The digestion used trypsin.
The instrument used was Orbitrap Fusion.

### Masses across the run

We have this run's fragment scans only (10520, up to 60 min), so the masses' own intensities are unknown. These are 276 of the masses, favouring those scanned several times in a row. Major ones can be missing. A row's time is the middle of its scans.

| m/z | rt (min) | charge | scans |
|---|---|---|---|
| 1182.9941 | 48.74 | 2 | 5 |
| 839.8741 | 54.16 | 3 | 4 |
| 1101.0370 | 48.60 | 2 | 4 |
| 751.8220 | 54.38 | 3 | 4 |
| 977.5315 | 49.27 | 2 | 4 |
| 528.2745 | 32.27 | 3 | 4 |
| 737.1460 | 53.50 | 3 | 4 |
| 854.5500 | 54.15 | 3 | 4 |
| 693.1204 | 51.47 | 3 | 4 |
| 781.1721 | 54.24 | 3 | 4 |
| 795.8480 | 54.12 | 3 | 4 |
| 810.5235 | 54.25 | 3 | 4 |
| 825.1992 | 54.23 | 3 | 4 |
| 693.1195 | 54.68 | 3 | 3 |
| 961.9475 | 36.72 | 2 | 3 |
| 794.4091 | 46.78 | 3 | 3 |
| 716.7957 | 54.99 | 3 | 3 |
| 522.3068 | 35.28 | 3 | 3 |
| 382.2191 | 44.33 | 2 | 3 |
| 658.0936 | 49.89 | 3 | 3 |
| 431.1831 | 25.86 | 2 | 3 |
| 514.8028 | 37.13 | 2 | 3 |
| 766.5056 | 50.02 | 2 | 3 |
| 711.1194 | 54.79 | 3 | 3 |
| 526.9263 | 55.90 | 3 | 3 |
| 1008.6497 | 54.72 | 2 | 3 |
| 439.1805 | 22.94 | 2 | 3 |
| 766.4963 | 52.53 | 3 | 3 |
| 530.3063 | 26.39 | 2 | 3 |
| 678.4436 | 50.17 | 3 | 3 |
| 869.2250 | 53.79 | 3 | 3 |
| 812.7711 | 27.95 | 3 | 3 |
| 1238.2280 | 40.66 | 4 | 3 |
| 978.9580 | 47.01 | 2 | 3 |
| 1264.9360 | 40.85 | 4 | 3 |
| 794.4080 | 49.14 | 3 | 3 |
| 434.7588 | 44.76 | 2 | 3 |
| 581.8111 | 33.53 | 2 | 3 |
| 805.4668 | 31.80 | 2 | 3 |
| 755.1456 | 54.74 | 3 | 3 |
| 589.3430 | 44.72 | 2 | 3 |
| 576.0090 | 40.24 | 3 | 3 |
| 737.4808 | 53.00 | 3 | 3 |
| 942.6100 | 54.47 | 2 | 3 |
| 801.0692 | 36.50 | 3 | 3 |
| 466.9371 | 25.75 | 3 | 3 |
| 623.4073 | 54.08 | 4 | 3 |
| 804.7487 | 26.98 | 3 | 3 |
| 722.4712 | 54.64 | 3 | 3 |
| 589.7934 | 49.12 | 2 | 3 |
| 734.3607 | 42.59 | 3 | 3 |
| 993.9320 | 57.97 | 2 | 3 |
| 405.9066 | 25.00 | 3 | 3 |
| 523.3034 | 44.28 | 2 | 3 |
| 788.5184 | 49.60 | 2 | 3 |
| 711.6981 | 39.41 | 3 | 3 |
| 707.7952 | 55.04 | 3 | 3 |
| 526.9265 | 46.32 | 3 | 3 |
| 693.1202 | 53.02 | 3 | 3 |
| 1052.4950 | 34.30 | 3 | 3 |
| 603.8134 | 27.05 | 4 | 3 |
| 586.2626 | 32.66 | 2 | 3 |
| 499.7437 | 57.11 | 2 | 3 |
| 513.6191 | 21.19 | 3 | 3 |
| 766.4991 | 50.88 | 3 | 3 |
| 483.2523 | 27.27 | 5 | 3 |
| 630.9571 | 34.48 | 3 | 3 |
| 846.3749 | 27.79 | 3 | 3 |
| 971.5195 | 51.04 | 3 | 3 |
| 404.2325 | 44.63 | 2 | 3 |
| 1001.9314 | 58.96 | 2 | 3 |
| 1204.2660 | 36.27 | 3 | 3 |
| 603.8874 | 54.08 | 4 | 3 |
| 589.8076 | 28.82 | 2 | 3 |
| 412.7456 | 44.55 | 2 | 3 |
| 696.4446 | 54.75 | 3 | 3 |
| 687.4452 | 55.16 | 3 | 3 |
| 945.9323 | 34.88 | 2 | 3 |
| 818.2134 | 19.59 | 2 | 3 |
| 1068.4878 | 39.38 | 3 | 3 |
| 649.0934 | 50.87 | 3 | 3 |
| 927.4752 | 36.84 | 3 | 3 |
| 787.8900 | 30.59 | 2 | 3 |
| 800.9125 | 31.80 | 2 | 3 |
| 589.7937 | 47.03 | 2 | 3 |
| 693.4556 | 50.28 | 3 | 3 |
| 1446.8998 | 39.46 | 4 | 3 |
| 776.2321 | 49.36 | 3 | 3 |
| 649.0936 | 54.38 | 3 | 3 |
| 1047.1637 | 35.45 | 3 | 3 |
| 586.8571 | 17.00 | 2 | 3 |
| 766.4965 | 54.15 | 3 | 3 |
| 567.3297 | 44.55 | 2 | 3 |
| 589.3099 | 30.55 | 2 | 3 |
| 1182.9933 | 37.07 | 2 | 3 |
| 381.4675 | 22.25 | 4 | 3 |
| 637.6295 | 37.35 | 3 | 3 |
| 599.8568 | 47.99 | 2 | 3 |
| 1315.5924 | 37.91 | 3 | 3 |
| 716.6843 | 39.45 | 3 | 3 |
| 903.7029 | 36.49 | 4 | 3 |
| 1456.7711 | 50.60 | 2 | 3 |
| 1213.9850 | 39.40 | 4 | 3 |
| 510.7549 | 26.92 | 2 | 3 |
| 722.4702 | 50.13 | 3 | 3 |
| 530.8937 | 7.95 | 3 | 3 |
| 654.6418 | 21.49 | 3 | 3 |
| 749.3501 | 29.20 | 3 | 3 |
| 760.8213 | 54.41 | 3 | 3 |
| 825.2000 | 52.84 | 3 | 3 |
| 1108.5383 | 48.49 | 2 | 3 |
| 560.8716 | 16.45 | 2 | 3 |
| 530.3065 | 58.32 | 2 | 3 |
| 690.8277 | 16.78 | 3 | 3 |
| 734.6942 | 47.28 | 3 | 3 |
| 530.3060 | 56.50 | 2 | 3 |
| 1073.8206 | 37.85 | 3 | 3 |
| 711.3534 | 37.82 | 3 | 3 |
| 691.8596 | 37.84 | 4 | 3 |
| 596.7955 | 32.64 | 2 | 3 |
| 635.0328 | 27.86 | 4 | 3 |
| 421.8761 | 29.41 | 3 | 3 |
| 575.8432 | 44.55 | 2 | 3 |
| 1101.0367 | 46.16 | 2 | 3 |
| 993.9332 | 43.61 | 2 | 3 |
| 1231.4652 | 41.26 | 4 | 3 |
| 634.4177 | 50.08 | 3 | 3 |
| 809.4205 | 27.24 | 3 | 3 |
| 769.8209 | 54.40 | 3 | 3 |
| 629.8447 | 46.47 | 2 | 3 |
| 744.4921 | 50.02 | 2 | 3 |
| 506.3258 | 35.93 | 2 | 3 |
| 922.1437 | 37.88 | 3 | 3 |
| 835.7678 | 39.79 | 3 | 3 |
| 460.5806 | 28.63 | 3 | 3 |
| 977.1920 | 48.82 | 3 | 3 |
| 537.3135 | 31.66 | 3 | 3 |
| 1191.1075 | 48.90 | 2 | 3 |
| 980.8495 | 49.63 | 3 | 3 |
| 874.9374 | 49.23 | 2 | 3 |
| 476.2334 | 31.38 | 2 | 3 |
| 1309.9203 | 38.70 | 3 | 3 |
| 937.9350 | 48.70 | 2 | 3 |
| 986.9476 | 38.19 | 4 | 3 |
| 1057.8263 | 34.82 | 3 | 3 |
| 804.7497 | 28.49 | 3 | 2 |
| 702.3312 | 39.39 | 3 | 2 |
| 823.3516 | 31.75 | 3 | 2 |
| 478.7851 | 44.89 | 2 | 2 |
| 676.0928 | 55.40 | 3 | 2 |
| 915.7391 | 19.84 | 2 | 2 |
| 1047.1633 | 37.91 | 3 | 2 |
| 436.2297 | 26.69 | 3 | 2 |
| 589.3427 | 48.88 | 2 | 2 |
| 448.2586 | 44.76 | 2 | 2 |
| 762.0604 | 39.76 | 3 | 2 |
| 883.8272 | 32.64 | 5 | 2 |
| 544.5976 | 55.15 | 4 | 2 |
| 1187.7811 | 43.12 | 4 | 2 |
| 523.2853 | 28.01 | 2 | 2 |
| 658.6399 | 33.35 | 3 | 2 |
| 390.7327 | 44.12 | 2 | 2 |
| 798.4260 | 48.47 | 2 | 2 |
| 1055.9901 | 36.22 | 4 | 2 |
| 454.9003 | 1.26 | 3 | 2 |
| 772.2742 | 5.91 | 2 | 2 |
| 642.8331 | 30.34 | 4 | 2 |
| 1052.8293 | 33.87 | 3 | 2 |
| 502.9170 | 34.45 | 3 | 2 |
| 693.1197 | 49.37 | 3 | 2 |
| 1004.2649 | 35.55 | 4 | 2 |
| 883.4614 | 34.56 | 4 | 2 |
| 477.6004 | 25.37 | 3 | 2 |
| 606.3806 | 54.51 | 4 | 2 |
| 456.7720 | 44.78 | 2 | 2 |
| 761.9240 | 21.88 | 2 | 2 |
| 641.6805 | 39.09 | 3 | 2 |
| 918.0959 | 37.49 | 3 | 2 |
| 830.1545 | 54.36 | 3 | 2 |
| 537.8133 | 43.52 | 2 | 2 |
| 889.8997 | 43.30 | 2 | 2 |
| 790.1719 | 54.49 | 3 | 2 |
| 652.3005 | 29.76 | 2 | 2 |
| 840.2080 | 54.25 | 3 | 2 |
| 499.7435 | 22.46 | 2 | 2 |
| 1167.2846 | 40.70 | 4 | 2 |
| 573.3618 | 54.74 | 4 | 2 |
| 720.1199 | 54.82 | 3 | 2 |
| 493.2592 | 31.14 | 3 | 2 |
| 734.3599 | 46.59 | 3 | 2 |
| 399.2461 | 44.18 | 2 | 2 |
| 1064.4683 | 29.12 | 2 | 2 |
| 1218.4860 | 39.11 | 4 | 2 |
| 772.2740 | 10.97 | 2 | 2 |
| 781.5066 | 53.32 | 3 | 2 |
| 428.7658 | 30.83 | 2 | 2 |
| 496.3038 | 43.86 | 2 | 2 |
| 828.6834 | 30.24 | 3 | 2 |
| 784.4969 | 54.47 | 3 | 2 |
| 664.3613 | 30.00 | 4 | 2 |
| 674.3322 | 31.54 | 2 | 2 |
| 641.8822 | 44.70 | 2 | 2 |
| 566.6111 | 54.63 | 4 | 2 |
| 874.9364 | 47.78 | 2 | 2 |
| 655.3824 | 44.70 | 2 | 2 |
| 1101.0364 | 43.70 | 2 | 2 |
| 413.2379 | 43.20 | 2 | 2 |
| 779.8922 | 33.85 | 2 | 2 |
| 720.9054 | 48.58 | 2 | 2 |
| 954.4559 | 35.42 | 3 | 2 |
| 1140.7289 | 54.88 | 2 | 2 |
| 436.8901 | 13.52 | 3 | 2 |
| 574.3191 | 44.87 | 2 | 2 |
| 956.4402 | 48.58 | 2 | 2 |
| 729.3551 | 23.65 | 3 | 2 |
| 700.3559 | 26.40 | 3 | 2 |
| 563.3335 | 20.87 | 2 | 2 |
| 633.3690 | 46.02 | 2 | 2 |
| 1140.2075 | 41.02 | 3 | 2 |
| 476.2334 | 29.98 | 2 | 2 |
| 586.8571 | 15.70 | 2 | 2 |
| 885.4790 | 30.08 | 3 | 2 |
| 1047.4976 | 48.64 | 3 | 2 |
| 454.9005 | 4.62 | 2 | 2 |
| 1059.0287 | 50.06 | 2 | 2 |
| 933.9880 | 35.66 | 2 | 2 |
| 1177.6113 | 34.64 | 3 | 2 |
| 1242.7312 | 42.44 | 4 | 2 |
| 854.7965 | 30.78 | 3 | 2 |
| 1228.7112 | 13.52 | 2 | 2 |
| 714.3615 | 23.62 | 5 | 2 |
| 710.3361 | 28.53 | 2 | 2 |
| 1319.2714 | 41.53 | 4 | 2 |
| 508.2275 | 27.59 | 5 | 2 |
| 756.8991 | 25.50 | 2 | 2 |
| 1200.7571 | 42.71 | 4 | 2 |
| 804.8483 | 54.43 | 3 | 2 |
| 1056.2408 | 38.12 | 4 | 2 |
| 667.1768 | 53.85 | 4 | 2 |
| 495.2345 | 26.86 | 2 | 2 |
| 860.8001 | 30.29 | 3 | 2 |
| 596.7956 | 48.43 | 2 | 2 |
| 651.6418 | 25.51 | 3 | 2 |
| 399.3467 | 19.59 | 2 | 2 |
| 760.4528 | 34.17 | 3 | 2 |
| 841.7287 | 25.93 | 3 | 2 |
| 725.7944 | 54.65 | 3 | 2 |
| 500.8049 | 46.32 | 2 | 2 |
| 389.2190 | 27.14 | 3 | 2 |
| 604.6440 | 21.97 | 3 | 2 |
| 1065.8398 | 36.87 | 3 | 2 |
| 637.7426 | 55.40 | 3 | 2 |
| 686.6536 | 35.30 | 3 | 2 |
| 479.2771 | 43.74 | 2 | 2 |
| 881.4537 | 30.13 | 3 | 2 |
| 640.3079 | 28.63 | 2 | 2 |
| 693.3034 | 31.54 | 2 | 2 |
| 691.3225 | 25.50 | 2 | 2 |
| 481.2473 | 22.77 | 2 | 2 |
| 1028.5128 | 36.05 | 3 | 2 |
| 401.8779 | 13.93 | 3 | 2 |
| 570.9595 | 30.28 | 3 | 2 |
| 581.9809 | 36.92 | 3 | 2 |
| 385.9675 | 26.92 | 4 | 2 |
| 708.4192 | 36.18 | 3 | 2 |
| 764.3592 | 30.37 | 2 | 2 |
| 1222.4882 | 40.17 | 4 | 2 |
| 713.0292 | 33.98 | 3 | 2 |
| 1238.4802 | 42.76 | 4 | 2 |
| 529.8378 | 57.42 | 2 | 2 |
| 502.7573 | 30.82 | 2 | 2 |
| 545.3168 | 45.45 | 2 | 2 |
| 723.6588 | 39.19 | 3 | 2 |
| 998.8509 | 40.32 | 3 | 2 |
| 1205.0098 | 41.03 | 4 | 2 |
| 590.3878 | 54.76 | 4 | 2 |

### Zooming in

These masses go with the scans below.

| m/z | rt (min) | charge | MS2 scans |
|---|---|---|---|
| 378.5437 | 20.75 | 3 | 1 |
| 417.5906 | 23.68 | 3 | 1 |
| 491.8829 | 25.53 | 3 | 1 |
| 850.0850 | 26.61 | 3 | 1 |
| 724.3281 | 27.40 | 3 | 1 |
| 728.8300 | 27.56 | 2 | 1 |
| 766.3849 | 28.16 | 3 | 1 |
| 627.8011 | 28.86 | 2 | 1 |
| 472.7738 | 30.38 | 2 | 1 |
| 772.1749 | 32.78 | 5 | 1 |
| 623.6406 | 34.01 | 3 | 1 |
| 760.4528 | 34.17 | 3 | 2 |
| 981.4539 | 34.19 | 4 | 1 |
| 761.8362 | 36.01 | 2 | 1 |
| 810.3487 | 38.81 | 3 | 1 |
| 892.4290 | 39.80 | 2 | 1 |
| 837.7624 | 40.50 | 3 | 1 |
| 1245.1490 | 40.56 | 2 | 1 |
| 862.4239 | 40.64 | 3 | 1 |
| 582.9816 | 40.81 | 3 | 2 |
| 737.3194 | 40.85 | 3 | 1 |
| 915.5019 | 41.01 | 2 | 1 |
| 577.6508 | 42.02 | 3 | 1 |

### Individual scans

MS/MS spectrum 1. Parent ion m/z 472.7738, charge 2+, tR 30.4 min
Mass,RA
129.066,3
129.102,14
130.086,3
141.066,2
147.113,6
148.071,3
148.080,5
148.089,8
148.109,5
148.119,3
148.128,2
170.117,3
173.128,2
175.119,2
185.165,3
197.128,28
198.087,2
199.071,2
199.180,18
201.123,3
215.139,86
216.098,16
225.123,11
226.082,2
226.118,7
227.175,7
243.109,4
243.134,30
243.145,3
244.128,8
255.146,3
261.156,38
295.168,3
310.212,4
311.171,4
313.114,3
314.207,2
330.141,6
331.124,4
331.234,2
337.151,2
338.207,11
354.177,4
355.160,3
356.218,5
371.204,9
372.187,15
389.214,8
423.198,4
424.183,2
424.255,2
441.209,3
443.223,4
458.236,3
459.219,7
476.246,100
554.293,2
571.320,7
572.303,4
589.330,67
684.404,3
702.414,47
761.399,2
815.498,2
Peaks accounted for:
147.113 y1
261.156 y2
389.214 y3
476.246 y4
589.330 y5
295.168 y5^2
702.414 y6
815.498 y7
243.134 b2
356.218 b3
129.102 y1-H2O
130.086 y1-NH3
243.145 y2-H2O
244.128 y2-NH3
371.204 y3-H2O
372.187 y3-NH3
458.236 y4-H2O
459.219 y4-NH3
571.320 y5-H2O
572.303 y5-NH3
225.123 b2-H2O
338.207 b3-H2O
215.139 a2
173.128 int LS-CO
198.087 int SQ-H2O
199.180 int LL-CO
201.123 int LS
216.098 int SQ
227.175 int LL
243.109 int QN
314.207 int LLS
330.141 int SQN
443.223 int LSQN
Top candidate: ELLLSQNK (99%)

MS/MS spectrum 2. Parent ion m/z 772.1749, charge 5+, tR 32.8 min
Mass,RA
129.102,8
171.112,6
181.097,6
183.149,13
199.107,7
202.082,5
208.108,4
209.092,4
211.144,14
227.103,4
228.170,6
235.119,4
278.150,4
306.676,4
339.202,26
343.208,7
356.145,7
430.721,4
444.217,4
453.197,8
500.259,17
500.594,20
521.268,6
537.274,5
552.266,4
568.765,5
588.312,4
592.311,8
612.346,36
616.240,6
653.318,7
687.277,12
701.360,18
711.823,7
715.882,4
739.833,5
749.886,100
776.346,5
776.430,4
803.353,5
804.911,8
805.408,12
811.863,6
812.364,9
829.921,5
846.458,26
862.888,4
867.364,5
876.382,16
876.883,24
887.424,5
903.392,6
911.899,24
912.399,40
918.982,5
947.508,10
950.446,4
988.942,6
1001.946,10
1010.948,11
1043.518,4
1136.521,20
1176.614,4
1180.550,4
Peaks accounted for:
343.208 y3
612.346 y6
306.676 y6^2
846.458 y8
947.508 y9
588.312 y11^2
701.360 y13^2
749.886 y14^2
500.259 y14^3
918.982 y17^2
202.082 b2
950.446 b8
1136.521 b9
568.765 b9^2
739.833 b13^2
811.863 b15^2
876.382 b16^2
911.899 b17^2
1010.948 b19^2
804.911 y15-H2O^2
805.408 y15-NH3^2
803.353 b15-NH3^2
903.392 b17-NH3^2
1001.946 b19-H2O^2
171.112 int PT-CO
181.097 int PT-H2O
183.149 int PL-CO
199.107 int PT
209.092 int PE-H2O
211.144 int PL
227.103 int PE
235.119 int PH
339.202 int PLQ
356.145 int PEE
453.197 int PPEE
552.266 int PPEEV
653.318 int PPEEVT
500.594 y14^3 13C
812.364 b15^2 13C
876.883 b16^2 13C
912.399 b17^2 13C
Top candidate: SNPQHR(me)ESWPGMGSGEAPTPLQPPEEVTPHPATPAR (25%); else SNPQHRE(me)SWPGMGSGEAPTPLQPPEEVTPHPATPAR (10%)
The fragments leave the site open.

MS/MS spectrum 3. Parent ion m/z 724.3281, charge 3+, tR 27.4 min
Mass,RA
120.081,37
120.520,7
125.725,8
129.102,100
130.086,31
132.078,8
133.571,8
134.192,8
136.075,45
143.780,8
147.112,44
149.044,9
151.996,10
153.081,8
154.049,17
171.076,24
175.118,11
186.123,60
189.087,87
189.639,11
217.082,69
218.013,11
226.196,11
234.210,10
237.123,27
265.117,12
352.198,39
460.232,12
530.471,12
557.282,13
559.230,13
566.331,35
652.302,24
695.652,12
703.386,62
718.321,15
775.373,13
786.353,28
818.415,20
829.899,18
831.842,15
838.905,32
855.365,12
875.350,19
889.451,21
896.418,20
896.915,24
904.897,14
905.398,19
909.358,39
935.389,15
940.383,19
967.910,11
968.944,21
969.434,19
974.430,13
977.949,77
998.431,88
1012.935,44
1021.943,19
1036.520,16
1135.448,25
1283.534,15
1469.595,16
Peaks accounted for: none made
Top candidate: no confident match

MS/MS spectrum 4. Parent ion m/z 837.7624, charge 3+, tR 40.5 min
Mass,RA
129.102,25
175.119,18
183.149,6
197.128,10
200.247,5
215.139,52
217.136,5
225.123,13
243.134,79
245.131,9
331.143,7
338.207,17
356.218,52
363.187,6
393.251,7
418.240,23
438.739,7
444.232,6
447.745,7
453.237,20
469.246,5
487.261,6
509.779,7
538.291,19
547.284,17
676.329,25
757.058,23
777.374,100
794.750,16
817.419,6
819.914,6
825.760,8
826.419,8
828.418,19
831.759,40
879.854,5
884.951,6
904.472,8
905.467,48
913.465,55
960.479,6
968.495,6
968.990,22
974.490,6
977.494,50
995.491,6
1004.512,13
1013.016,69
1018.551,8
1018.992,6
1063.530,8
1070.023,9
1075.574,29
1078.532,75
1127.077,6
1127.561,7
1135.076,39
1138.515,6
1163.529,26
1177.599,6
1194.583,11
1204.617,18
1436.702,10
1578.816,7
Peaks accounted for: none made
Top candidate: unassigned

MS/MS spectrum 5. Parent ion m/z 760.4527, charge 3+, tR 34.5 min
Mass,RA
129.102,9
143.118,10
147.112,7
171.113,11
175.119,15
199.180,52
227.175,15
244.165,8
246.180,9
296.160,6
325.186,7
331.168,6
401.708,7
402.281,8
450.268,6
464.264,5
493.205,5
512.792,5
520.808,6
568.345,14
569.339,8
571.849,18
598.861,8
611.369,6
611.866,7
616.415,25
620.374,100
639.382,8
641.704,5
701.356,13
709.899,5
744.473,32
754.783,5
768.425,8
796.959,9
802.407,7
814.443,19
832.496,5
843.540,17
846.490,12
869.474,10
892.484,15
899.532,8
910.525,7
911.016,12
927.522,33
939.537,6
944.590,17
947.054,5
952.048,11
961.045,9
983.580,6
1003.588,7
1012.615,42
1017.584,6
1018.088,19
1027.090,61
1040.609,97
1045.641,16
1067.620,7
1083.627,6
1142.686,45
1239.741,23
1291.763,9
Peaks accounted for:
175.119 y1
402.281 y3
616.415 y5
744.473 y6
843.540 y7
944.590 y8
1045.641 y9
1142.686 y10
571.849 y10^2
1239.741 y11
620.374 y11^2
983.580 y17^2
1027.090 y18^2
1083.627 y19^2
227.175 b2
927.522 b8
464.264 b8^2
1040.609 b9
520.808 b9^2
569.339 b10^2
939.537 b17^2
611.369 y11-H2O^2
611.866 y11-NH3^2
796.959 y14-NH3^2
1018.088 y18-H2O^2
709.899 b13-H2O^2
199.180 a2
899.532 a8
1012.615 a9
754.783 p-NH3^3
296.160 int PPT
Top candidate: LISSLREQLPPTTVQTIVKR (99%)

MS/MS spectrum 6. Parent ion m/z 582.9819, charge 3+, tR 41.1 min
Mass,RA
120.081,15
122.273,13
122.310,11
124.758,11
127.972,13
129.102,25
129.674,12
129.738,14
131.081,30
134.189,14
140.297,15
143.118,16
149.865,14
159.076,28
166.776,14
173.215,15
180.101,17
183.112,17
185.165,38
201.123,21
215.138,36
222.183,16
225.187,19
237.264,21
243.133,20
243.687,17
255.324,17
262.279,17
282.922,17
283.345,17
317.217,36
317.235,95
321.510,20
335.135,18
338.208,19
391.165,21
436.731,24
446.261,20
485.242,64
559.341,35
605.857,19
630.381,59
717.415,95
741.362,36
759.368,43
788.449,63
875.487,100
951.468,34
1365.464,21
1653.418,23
Peaks accounted for:
317.217 y3
446.261 y4
559.341 y5
630.381 y6
717.415 y7
788.449 y8
875.487 y9
243.133 b2
759.368 b7
129.102 y1-H2O
338.208 b3-H2O
485.242 b4-H2O
741.362 b7-H2O
215.138 a2
131.081 int SA-CO
159.076 int SA
183.112 int LS-H2O
201.123 int LS
Top candidate: ELLM(ox)AQGLSASALEGLK (99%)

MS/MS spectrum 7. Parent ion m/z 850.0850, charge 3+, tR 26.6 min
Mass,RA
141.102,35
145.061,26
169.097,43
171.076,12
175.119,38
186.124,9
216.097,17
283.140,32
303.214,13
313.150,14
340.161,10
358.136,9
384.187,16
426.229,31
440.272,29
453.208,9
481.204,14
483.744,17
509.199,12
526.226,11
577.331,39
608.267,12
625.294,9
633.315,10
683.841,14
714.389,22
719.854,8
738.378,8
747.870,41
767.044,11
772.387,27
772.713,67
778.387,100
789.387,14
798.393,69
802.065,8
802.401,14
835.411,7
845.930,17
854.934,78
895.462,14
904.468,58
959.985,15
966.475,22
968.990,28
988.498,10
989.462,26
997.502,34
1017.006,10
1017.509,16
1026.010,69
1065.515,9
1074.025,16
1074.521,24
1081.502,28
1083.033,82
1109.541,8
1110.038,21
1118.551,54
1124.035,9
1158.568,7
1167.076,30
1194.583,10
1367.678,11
Peaks accounted for: none made
Top candidate: no peptide assigned

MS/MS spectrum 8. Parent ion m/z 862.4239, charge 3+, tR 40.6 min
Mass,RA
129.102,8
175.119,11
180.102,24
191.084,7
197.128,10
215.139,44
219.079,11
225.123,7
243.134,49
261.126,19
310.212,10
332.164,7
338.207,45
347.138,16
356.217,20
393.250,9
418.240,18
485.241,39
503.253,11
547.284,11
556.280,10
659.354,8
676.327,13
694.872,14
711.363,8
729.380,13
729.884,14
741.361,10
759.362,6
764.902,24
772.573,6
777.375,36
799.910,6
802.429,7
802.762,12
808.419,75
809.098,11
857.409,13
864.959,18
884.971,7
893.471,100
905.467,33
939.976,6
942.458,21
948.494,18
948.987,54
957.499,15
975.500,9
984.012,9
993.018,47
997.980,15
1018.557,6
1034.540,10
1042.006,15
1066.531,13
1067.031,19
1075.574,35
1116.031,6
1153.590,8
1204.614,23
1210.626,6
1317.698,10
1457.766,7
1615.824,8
Peaks accounted for:
175.119 y1
418.240 y4
547.284 y5
676.327 y6
777.375 y7
905.467 y8
1018.557 y9
1075.574 y10
1204.614 y11
1317.698 y12
659.354 y12^2
694.872 y13^2
857.409 y16^2
942.458 y18^2
1042.006 y20^2
243.134 b2
356.217 b3
503.253 b4
1457.766 y14-H3PO4
729.380 y14-H3PO4^2
764.902 y15-H3PO4^2
1615.824 y16-H3PO4
808.419 y16-H3PO4^2
864.959 y17-H3PO4^2
893.471 y18-H3PO4^2
957.499 y19-H3PO4^2
997.980 y19-NH3^2
993.018 y20-H3PO4^2
1066.531 y21-H3PO4^2
225.123 b2-H2O
338.207 b3-H2O
485.241 b4-H2O
556.280 b5-H2O
741.361 b7-H2O
215.139 a2
191.084 int M(ox)A-CO
219.079 int M(ox)A
261.126 int LM(ox)
332.164 int LM(ox)A
347.138 int M(ox)AQ
729.884 y14-H3PO4^2 13C
1067.031 y21-H3PO4^2 13C
Top candidate: ELLM(ox)AQGLSAS(ph)ALEGLKTEEGSVR (98%)

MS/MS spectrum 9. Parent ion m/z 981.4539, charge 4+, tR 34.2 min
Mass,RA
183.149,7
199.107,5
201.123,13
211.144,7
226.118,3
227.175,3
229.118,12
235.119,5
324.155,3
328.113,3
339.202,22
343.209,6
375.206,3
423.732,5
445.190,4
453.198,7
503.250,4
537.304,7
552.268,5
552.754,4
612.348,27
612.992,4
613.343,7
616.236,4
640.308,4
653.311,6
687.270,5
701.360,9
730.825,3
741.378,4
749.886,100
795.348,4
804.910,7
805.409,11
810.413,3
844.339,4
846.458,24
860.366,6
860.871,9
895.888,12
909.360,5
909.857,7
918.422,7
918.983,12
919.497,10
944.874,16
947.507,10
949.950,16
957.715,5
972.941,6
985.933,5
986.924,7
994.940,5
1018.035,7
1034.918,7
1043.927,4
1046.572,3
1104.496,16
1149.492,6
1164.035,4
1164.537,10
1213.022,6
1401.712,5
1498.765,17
Peaks accounted for:
343.209 y3
612.348 y6
375.206 y7^2
846.458 y8
423.732 y8^2
947.507 y9
1046.572 y10
1401.712 y13
701.360 y13^2
1498.765 y14
749.886 y14^2
918.983 y17^2
612.992 y17^3
1018.035 y19^2
909.360 b16^2
944.874 b17^2
1043.927 b19^2
1213.022 b22^2
1104.496 b30^3
741.378 y14-NH3^2
804.910 y15-H2O^2
805.409 y15-NH3^2
918.422 b8-H3PO4
552.754 b9-H3PO4^2
860.366 b16-H3PO4^2
895.888 b17-H3PO4^2
994.940 b19-H3PO4^2
1034.918 b19-H2O^2
1164.035 b22-H3PO4^2
183.149 int PL-CO
199.107 int PT
201.123 int VT
211.144 int PL
226.118 int PQ
229.118 int EV
235.119 int PH
324.155 int PPE
339.202 int PLQ
453.198 int PPEE
537.304 int PTPLQ
552.268 int PPEEV
653.311 int PPEEVT
860.871 b16-H3PO4^2 13C
909.857 b16^2 13C
1164.537 b22-H3PO4^2 13C
Top candidate: SNPQHRES(ph)WPGMGSGEAPTPLQPPEEVTPHPATPAR (50%); else S(ph)NPQHRESWPGMGSGEAPTPLQPPEEVTPHPATPAR (30%)
The fragments leave the site open.

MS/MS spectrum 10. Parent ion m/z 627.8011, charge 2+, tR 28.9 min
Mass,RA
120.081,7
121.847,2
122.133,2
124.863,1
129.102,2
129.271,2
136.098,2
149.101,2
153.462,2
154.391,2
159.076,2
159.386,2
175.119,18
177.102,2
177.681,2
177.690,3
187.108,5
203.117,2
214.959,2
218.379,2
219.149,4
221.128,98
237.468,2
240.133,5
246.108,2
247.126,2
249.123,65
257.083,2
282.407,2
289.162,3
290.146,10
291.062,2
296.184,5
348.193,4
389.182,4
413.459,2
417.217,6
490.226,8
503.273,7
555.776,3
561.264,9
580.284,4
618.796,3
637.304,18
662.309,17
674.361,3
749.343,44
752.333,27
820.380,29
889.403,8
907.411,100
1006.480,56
Peaks accounted for:
175.119 y1
290.146 y2
490.226 y4
561.264 y5
662.309 y6
749.343 y7
820.380 y8
907.411 y9
1006.480 y10
249.123 b2
348.193 b3
889.403 y9-H2O
417.217 b4-H2O
221.128 a2
618.796 p-H2O^2
159.076 int SA
187.108 int VS
246.108 int SAS
120.081 F immonium
Top candidate: TFVSASTAAEDR (99%)

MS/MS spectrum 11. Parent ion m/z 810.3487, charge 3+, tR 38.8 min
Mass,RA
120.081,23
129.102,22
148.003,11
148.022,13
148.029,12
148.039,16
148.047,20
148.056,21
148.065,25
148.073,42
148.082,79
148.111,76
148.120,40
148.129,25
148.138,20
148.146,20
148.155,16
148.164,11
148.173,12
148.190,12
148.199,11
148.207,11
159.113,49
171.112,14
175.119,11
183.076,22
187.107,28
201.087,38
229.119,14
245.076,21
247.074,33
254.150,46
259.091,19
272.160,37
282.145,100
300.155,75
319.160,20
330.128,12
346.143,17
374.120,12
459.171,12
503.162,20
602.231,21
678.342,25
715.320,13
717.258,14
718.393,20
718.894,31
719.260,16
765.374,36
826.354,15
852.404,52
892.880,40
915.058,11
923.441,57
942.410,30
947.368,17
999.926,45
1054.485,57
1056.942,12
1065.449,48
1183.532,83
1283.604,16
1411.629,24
Peaks accounted for:
319.160 y3
678.342 y7
765.374 y8
852.404 y9
923.441 y10
1054.485 y11
1183.532 y12
1411.629 y14
892.880 y17^2
942.410 y18^2
999.926 y19^2
1065.449 y20^2
201.087 b2
300.155 b3
129.102 y1-H2O
826.354 y16-H2O^2
1056.942 y20-NH3^2
183.076 b2-H2O
282.145 b3-H2O
272.160 a3
159.113 int SV-CO
187.107 int SV
229.119 int EV
245.076 int DE
247.074 int MD
259.091 int EE
330.128 int DVD
346.143 int VMD
374.120 int DEE
459.171 int DVDE
503.162 int DEEE
Top candidate: (ac)-ASVMDVDEEEVEMASSSSGKGDK (99%)

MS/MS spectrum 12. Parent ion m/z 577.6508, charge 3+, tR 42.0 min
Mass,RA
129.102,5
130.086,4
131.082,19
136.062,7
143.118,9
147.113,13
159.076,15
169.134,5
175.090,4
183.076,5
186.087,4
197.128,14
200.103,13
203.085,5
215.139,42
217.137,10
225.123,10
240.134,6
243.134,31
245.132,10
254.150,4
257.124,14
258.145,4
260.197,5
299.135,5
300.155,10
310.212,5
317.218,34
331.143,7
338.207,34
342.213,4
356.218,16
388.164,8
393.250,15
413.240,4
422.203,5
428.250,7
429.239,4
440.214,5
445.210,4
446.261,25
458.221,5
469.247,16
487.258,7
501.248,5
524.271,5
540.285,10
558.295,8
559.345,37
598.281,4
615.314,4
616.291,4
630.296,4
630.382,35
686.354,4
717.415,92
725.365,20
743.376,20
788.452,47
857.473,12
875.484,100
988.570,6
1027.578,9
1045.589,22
Against scan 6, the neutral mass is about 15.99 Da lighter. The peaks in common include that scan's b2, y3, y4, y5, y6, y7, y8 and y9. Moved by the same mass: scan 6's b7 to 743.376.
Peaks accounted for:
147.113 y1
260.197 y2
317.218 y3
446.261 y4
559.345 y5
630.382 y6
717.415 y7
788.452 y8
875.484 y9
988.570 y10
1045.589 y11
243.134 b2
356.218 b3
487.258 b4
558.295 b5
686.354 b6
743.376 b7
129.102 y1-H2O
130.086 y1-NH3
428.250 y4-H2O
429.239 y4-NH3
857.473 y9-H2O
1027.578 y11-H2O
225.123 b2-H2O
338.207 b3-H2O
469.247 b4-H2O
540.285 b5-H2O
725.365 b7-H2O
215.139 a2
131.082 int SA-CO
159.076 int SA
175.090 int MA-CO
186.087 int QG
200.103 int AQ
203.085 int MA
217.137 int LM-CO
240.134 int GLS-H2O
245.132 int LM
257.124 int AQG
258.145 int GLS
300.155 int LEG
331.143 int MAQ
388.164 int MAQG
413.240 int LEGL
Top candidate: ELLMAQGLSASALEGLK (99%)

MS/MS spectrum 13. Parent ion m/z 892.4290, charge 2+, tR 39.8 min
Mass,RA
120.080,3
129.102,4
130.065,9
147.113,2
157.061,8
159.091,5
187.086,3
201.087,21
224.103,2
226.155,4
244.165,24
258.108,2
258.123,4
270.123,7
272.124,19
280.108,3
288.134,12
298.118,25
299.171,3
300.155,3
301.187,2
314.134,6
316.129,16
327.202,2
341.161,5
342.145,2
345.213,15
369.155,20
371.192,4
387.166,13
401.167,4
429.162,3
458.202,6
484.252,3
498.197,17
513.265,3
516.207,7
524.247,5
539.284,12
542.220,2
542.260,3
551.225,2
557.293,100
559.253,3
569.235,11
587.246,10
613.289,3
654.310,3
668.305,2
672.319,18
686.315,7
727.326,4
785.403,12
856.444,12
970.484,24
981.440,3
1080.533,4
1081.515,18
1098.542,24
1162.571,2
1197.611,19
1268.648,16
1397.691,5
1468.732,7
Peaks accounted for:
147.113 y1
244.165 y2
345.213 y3
557.293 y5
672.319 y6
785.403 y7
856.444 y8
970.484 y9
1098.542 y10
1197.611 y11
1268.648 y12
1397.691 y13
1468.732 y14
316.129 b2
387.166 b3
516.207 b4
587.246 b5
686.315 b6
129.102 y1-H2O
226.155 y2-H2O
327.202 y3-H2O
539.284 y5-H2O
654.310 y6-H2O
1080.533 y10-H2O
1081.515 y10-NH3
298.118 b2-H2O
369.155 b3-H2O
498.197 b4-H2O
569.235 b5-H2O
668.305 b6-H2O
981.440 b9-H2O
288.134 a2
559.253 a5
201.087 int AE
258.123 int WA
272.124 int AEA
299.171 int AVQ
300.155 int EAV
314.134 int PDT
371.192 int AEAV
429.162 int DPDT
458.202 int WAEA
159.091 W immonium
Top candidate: EWAEAVQNALDPDTPK (99%)

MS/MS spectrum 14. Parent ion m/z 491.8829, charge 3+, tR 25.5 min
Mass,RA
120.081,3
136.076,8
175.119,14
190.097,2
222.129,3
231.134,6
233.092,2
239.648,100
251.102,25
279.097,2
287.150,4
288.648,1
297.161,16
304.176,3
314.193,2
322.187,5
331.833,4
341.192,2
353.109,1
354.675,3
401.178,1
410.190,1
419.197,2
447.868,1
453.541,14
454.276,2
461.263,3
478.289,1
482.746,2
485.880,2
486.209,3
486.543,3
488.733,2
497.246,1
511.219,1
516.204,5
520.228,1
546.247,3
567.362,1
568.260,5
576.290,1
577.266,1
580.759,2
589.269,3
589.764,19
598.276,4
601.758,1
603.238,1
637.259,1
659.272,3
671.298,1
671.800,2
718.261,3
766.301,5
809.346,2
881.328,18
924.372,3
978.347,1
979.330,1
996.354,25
Peaks accounted for:
175.119 y1
478.289 y3
239.648 y3^2
297.161 y4^2
354.675 y5^2
419.197 y6^2
497.246 y7^2
598.276 y9^2
453.541 y10^3
279.097 b2
637.259 b5
766.301 b6
881.328 b7
996.354 b8
314.193 y2-NH3
461.263 y3-NH3
231.134 y3-NH3^2
576.290 y4-NH3
288.648 y4-NH3^2
410.190 y6-H2O^2
488.733 y7-NH3^2
546.247 y8-NH3^2
589.269 y9-H2O^2
589.764 y9-NH3^2
671.298 y10-NH3^2
978.347 b8-H2O
979.330 b8-NH3
251.102 a2
485.880 p-H2O^3
486.209 p-NH3^3
304.176 int FR
401.178 int DRE
516.204 int DRED
120.081 F immonium
136.076 Y immonium
486.543 p-NH3^3 13C
671.800 y10-NH3^2 13C
Top candidate: DYSDREDDFRR (99%)

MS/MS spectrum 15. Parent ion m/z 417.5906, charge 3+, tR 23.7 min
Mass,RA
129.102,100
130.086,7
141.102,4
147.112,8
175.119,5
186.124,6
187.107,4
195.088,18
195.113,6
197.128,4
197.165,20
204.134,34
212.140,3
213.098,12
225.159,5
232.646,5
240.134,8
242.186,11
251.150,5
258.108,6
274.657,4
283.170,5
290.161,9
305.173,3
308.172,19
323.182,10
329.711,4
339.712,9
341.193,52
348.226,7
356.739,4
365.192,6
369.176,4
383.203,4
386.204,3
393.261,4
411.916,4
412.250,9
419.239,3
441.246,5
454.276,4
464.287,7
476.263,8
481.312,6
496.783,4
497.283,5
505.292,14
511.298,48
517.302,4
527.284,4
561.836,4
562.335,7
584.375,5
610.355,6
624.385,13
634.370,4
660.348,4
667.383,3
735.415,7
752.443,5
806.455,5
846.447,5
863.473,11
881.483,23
Peaks accounted for:
147.112 y1
204.134 y2
341.193 y3
454.276 y4
511.298 y5
624.385 y6
752.443 y7
881.483 y8
441.246 y8^2
505.292 y9^2
561.836 y10^2
242.186 b2
129.102 y1-H2O
130.086 y1-NH3
186.124 y2-H2O
187.107 y2-NH3
323.182 y3-H2O
735.415 y7-NH3
863.473 y8-H2O
496.783 y9-NH3^2
225.159 b2-NH3
481.312 b4-H2O
610.355 b5-NH3
411.916 p-NH3^3
195.088 int HG
251.150 int IH
258.108 int EQ
308.172 int GIH
365.192 int GIHG
386.204 int KEQ
Top candidate: KIKEQLGIHGK (70%); else KLKEQLGIHGK (30%)
The I/L forms fit the peaks equally well.

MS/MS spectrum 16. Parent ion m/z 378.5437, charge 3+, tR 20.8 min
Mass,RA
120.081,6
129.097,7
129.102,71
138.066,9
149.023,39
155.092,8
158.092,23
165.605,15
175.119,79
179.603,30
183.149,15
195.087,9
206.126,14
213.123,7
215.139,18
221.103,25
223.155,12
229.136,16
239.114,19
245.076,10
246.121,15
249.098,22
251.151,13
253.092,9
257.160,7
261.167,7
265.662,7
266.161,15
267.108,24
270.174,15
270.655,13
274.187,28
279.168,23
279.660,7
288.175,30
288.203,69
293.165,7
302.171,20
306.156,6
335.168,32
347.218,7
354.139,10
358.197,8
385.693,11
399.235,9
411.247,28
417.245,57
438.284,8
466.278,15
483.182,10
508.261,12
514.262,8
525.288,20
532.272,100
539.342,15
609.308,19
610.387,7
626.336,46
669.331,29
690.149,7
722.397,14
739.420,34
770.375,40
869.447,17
Peaks accounted for:
175.119 y1
274.187 y2
411.247 y3
206.126 y3^2
525.288 y4
626.336 y5
739.420 y6
158.092 y1-NH3
257.160 y2-NH3
508.261 y4-NH3
609.308 y5-NH3
722.397 y6-NH3
Top candidate: KEHLTNHVR (99%)
Likely interfering peptide: HKVTHDELR/3 at m/z 378.87, with b2 266.161, y2 288.203, y3 417.245, b4 466.278, y4 532.272, y5 669.331, y6 770.375, y7 869.447

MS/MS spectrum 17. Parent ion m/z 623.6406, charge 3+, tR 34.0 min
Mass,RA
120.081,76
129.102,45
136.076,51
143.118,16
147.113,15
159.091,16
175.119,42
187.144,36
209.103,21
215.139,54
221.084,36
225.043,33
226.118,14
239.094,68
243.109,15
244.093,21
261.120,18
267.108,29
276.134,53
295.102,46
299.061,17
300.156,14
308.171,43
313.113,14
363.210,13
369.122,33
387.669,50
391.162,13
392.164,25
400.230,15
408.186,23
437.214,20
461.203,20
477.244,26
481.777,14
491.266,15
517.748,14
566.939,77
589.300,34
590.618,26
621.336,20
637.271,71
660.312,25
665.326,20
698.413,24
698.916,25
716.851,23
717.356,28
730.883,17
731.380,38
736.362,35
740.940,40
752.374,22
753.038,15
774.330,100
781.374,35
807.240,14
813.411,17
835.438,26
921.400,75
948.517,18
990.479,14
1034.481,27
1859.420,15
Peaks accounted for:
175.119 y1
477.244 y4
637.271 y5
774.330 y6
387.669 y6^2
921.400 y7
461.203 y7^2
1034.481 y8
517.748 y8^2
660.312 y11^2
716.851 y12^2
781.374 y13^2
566.939 y14^3
590.618 y15^3
308.171 b3
437.214 b4
621.336 b6
736.362 b7
835.438 b8
948.517 b9
143.118 a2
300.156 int LAD
120.081 F immonium
717.356 y12^2 13C
Top candidate: VAHELADVLFHC(cam)SQSR (99%)

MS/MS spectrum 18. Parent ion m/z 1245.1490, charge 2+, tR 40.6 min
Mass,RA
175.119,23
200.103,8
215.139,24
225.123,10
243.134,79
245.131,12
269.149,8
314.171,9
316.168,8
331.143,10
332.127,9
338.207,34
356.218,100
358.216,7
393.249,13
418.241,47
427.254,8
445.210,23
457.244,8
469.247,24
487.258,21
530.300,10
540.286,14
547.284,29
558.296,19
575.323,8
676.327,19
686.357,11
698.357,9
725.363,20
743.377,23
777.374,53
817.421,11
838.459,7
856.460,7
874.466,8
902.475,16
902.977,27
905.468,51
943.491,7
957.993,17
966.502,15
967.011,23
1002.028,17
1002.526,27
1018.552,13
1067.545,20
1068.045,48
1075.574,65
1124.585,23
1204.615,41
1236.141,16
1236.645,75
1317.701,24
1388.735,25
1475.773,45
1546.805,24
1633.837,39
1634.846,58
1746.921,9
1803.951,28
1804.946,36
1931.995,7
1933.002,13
Compared with scan 12, this peptide measures about 758.35 Da heavier. Recurring here: that scan's b2, b3, b4, b5, b6 and b7. Moved by the same mass: that scan's y1 to 905.468 (y8 here), y2 to 1018.552 (y9 here), y3 to 1075.574 (y10 here), y4 to 1204.615 (y11 here), y5 to 1317.701 (y12 here).
Peaks accounted for:
175.119 y1
418.241 y4
547.284 y5
676.327 y6
777.374 y7
905.468 y8
1018.552 y9
1075.574 y10
1204.615 y11
1317.701 y12
1388.735 y13
1475.773 y14
1546.805 y15
1633.837 y16
817.421 y16^2
1746.921 y17
1803.951 y18
902.475 y18^2
1931.995 y19
966.502 y19^2
1002.028 y20^2
1067.545 y21^2
243.134 b2
356.218 b3
487.258 b4
558.296 b5
686.357 b6
743.377 b7
856.460 b8
943.491 b9
957.993 y19-NH3^2
225.123 b2-H2O
338.207 b3-H2O
469.247 b4-H2O
540.286 b5-H2O
725.363 b7-H2O
215.139 a2
530.300 a5
1236.141 p-H2O^2
1236.645 p-NH3^2
200.103 int AQ
245.131 int LM
314.171 int ALE
316.168 int LMA
331.143 int MAQ
358.216 int LLM
902.977 y18^2 13C
967.011 y19^2 13C
1002.526 y20^2 13C
1068.045 y21^2 13C
1634.846 y16 13C
1804.946 y18 13C
1933.002 y19 13C
Top candidate: ELLMAQGLSASALEGLKTEEGSVR (99%)

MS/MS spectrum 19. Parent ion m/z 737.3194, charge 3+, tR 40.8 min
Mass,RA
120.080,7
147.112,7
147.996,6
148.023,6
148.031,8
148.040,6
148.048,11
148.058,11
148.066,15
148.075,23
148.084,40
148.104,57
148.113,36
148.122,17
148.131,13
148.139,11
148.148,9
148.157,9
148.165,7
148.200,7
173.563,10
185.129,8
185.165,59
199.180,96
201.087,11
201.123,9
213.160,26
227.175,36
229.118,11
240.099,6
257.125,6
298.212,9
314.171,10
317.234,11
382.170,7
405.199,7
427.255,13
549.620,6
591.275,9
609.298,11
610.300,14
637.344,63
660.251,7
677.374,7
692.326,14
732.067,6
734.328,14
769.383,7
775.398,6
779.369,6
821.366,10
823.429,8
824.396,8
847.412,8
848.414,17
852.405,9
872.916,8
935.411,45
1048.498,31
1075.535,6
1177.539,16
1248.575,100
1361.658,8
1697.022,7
Peaks accounted for: none made
Top candidate: not identified

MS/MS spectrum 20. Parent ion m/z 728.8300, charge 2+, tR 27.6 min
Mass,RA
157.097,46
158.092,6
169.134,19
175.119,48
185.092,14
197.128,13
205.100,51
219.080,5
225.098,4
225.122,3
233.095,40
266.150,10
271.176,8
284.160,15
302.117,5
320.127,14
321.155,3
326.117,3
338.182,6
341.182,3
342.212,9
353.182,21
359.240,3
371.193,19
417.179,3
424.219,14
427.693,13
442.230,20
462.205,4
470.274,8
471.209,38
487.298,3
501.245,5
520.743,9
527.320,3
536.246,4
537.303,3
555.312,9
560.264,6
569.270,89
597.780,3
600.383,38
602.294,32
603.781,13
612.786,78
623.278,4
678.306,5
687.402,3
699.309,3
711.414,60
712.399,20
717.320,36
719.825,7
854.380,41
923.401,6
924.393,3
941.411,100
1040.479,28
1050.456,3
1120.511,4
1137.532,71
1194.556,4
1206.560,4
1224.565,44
Peaks accounted for:
175.119 y1
338.182 y2
501.245 y3
602.294 y4
717.320 y5
854.380 y6
427.693 y6^2
941.411 y7
471.209 y7^2
1040.479 y8
520.743 y8^2
1137.532 y9
569.270 y9^2
1224.565 y10
612.786 y10^2
678.306 y11^2
233.095 b2
320.127 b3
417.179 b4
158.092 y1-NH3
321.155 y2-NH3
699.309 y5-H2O
923.401 y7-H2O
462.205 y7-H2O^2
1120.511 y9-NH3
560.264 y9-H2O^2
1206.560 y10-H2O
603.781 y10-H2O^2
302.117 b3-H2O
205.100 a2
719.825 p-H2O^2
157.097 int SP-CO
169.134 int PV-CO
185.092 int SP
197.128 int PV
219.080 int MS
225.098 int SH
266.150 int SPV-H2O
284.160 int SPV
371.193 int SPVS
536.246 int PVSHD
Top candidate: TMSPVSHDTYYR (99%)

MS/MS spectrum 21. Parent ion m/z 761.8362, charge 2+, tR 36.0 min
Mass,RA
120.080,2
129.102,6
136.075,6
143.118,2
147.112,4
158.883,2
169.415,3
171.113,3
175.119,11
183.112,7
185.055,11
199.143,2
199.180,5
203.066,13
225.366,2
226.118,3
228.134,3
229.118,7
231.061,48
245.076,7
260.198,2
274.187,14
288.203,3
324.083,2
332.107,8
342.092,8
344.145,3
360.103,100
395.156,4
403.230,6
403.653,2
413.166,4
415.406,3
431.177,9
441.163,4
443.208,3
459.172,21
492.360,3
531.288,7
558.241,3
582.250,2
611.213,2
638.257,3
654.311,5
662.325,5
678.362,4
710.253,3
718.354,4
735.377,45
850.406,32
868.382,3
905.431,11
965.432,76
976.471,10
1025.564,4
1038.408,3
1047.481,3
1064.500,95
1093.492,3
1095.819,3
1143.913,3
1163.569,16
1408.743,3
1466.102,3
Peaks accounted for:
175.119 y1
274.187 y2
403.230 y3
531.288 y4
678.362 y5
735.377 y6
850.406 y7
965.432 y8
1064.500 y9
1163.569 y10
231.061 b2
360.103 b3
459.172 b4
558.241 b5
718.354 y6-NH3
1047.481 y9-NH3
342.092 b3-H2O
441.163 b4-H2O
203.066 a2
332.107 a3
431.177 a4
199.143 int VV
229.118 int EV
245.076 int DE
344.145 int DEV
120.080 F immonium
Top candidate: DDEVVDDGFQEVR (99%)

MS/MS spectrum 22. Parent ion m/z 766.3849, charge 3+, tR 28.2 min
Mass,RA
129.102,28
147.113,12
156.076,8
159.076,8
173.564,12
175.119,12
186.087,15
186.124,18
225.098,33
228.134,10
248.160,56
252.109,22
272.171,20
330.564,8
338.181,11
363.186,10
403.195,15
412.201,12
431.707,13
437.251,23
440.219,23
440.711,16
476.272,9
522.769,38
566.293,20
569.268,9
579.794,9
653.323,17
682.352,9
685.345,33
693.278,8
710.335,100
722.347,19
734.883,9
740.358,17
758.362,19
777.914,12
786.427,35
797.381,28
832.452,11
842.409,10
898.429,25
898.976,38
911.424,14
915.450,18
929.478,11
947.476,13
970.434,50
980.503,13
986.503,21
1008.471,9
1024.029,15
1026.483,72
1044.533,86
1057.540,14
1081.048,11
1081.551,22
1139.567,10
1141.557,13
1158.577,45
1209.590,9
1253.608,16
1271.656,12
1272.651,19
Peaks accounted for:
147.113 y1
248.160 y2
363.186 y3
476.272 y4
832.452 y7
947.476 y8
1044.533 y9
522.769 y9^2
1158.577 y10
579.794 y10^2
1271.656 y11
225.098 b2
338.181 b3
437.251 b4
566.293 b5
653.323 b6
740.358 b7
898.429 b9
1026.483 b10
1139.567 b11
1253.608 b12
129.102 y1-H2O
1141.557 y10-NH3
722.347 b7-H2O
412.201 b8-H2O^2
440.711 b9-H2O^2
1008.471 b10-H2O
159.076 int TG
186.087 int GQ
228.134 int IN
569.268 int PDNNK
682.352 int PDNNKI
1272.651 y11 13C
Top candidate: HSLVESSTGQINPDNNKIDTK (99%)

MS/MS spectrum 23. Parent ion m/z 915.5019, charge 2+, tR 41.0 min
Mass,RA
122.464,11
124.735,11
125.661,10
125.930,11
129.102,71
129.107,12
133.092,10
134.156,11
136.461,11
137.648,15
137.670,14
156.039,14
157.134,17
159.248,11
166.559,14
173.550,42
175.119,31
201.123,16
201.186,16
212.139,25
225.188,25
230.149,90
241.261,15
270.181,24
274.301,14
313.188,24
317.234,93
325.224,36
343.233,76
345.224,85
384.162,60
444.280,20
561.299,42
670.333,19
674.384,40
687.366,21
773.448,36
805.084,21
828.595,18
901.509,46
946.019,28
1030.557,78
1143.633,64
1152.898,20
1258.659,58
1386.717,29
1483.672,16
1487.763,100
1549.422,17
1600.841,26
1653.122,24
Peaks accounted for:
175.119 y1
345.224 y3
561.299 y5
674.384 y6
773.448 y7
901.509 y8
1030.557 y9
1143.633 y10
1258.659 y11
1386.717 y12
1487.763 y13
1600.841 y14
230.149 b2
343.233 b3
444.280 b4
687.366 b6
212.139 b2-H2O
325.224 b3-H2O
670.333 b6-NH3
Top candidate: TKITQDLEQVITDGLR (99%)

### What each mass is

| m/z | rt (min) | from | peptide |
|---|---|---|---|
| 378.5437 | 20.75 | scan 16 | KEHLTNHVR |
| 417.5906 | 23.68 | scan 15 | KIKEQLGIHGK (I or L uncertain) |
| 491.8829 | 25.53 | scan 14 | DYSDREDDFRR |
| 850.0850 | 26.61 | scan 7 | unlabelled |
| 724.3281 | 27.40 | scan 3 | unlabelled |
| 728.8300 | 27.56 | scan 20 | TMSPVSHDTYYR |
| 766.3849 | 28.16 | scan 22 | HSLVESSTGQINPDNNKIDTK |
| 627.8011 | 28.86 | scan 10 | TFVSASTAAEDR |
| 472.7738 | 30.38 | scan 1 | ELLLSQNK |
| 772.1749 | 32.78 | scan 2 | SNPQHR(me)ESWPGMGSGEAPTPLQPPEEVTPHPATPAR (only a guess) |
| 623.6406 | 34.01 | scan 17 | VAHELADVLFHC(cam)SQSR |
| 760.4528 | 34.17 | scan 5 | LISSLREQLPPTTVQTIVKR |
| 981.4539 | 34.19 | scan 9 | SNPQHRES(ph)WPGMGSGEAPTPLQPPEEVTPHPATPAR (only a guess) |
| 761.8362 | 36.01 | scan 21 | DDEVVDDGFQEVR |
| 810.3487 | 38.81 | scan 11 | (ac)-ASVMDVDEEEVEMASSSSGKGDK |
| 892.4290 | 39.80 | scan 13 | EWAEAVQNALDPDTPK |
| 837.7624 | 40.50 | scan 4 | unlabelled |
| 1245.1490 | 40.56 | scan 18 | ELLMAQGLSASALEGLKTEEGSVR |
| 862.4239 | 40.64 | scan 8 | ELLM(ox)AQGLSAS(ph)ALEGLKTEEGSVR |
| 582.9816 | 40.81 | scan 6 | ELLM(ox)AQGLSASALEGLK |
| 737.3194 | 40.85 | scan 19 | unlabelled |
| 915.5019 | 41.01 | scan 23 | TKITQDLEQVITDGLR |
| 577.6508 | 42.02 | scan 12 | ELLMAQGLSASALEGLK |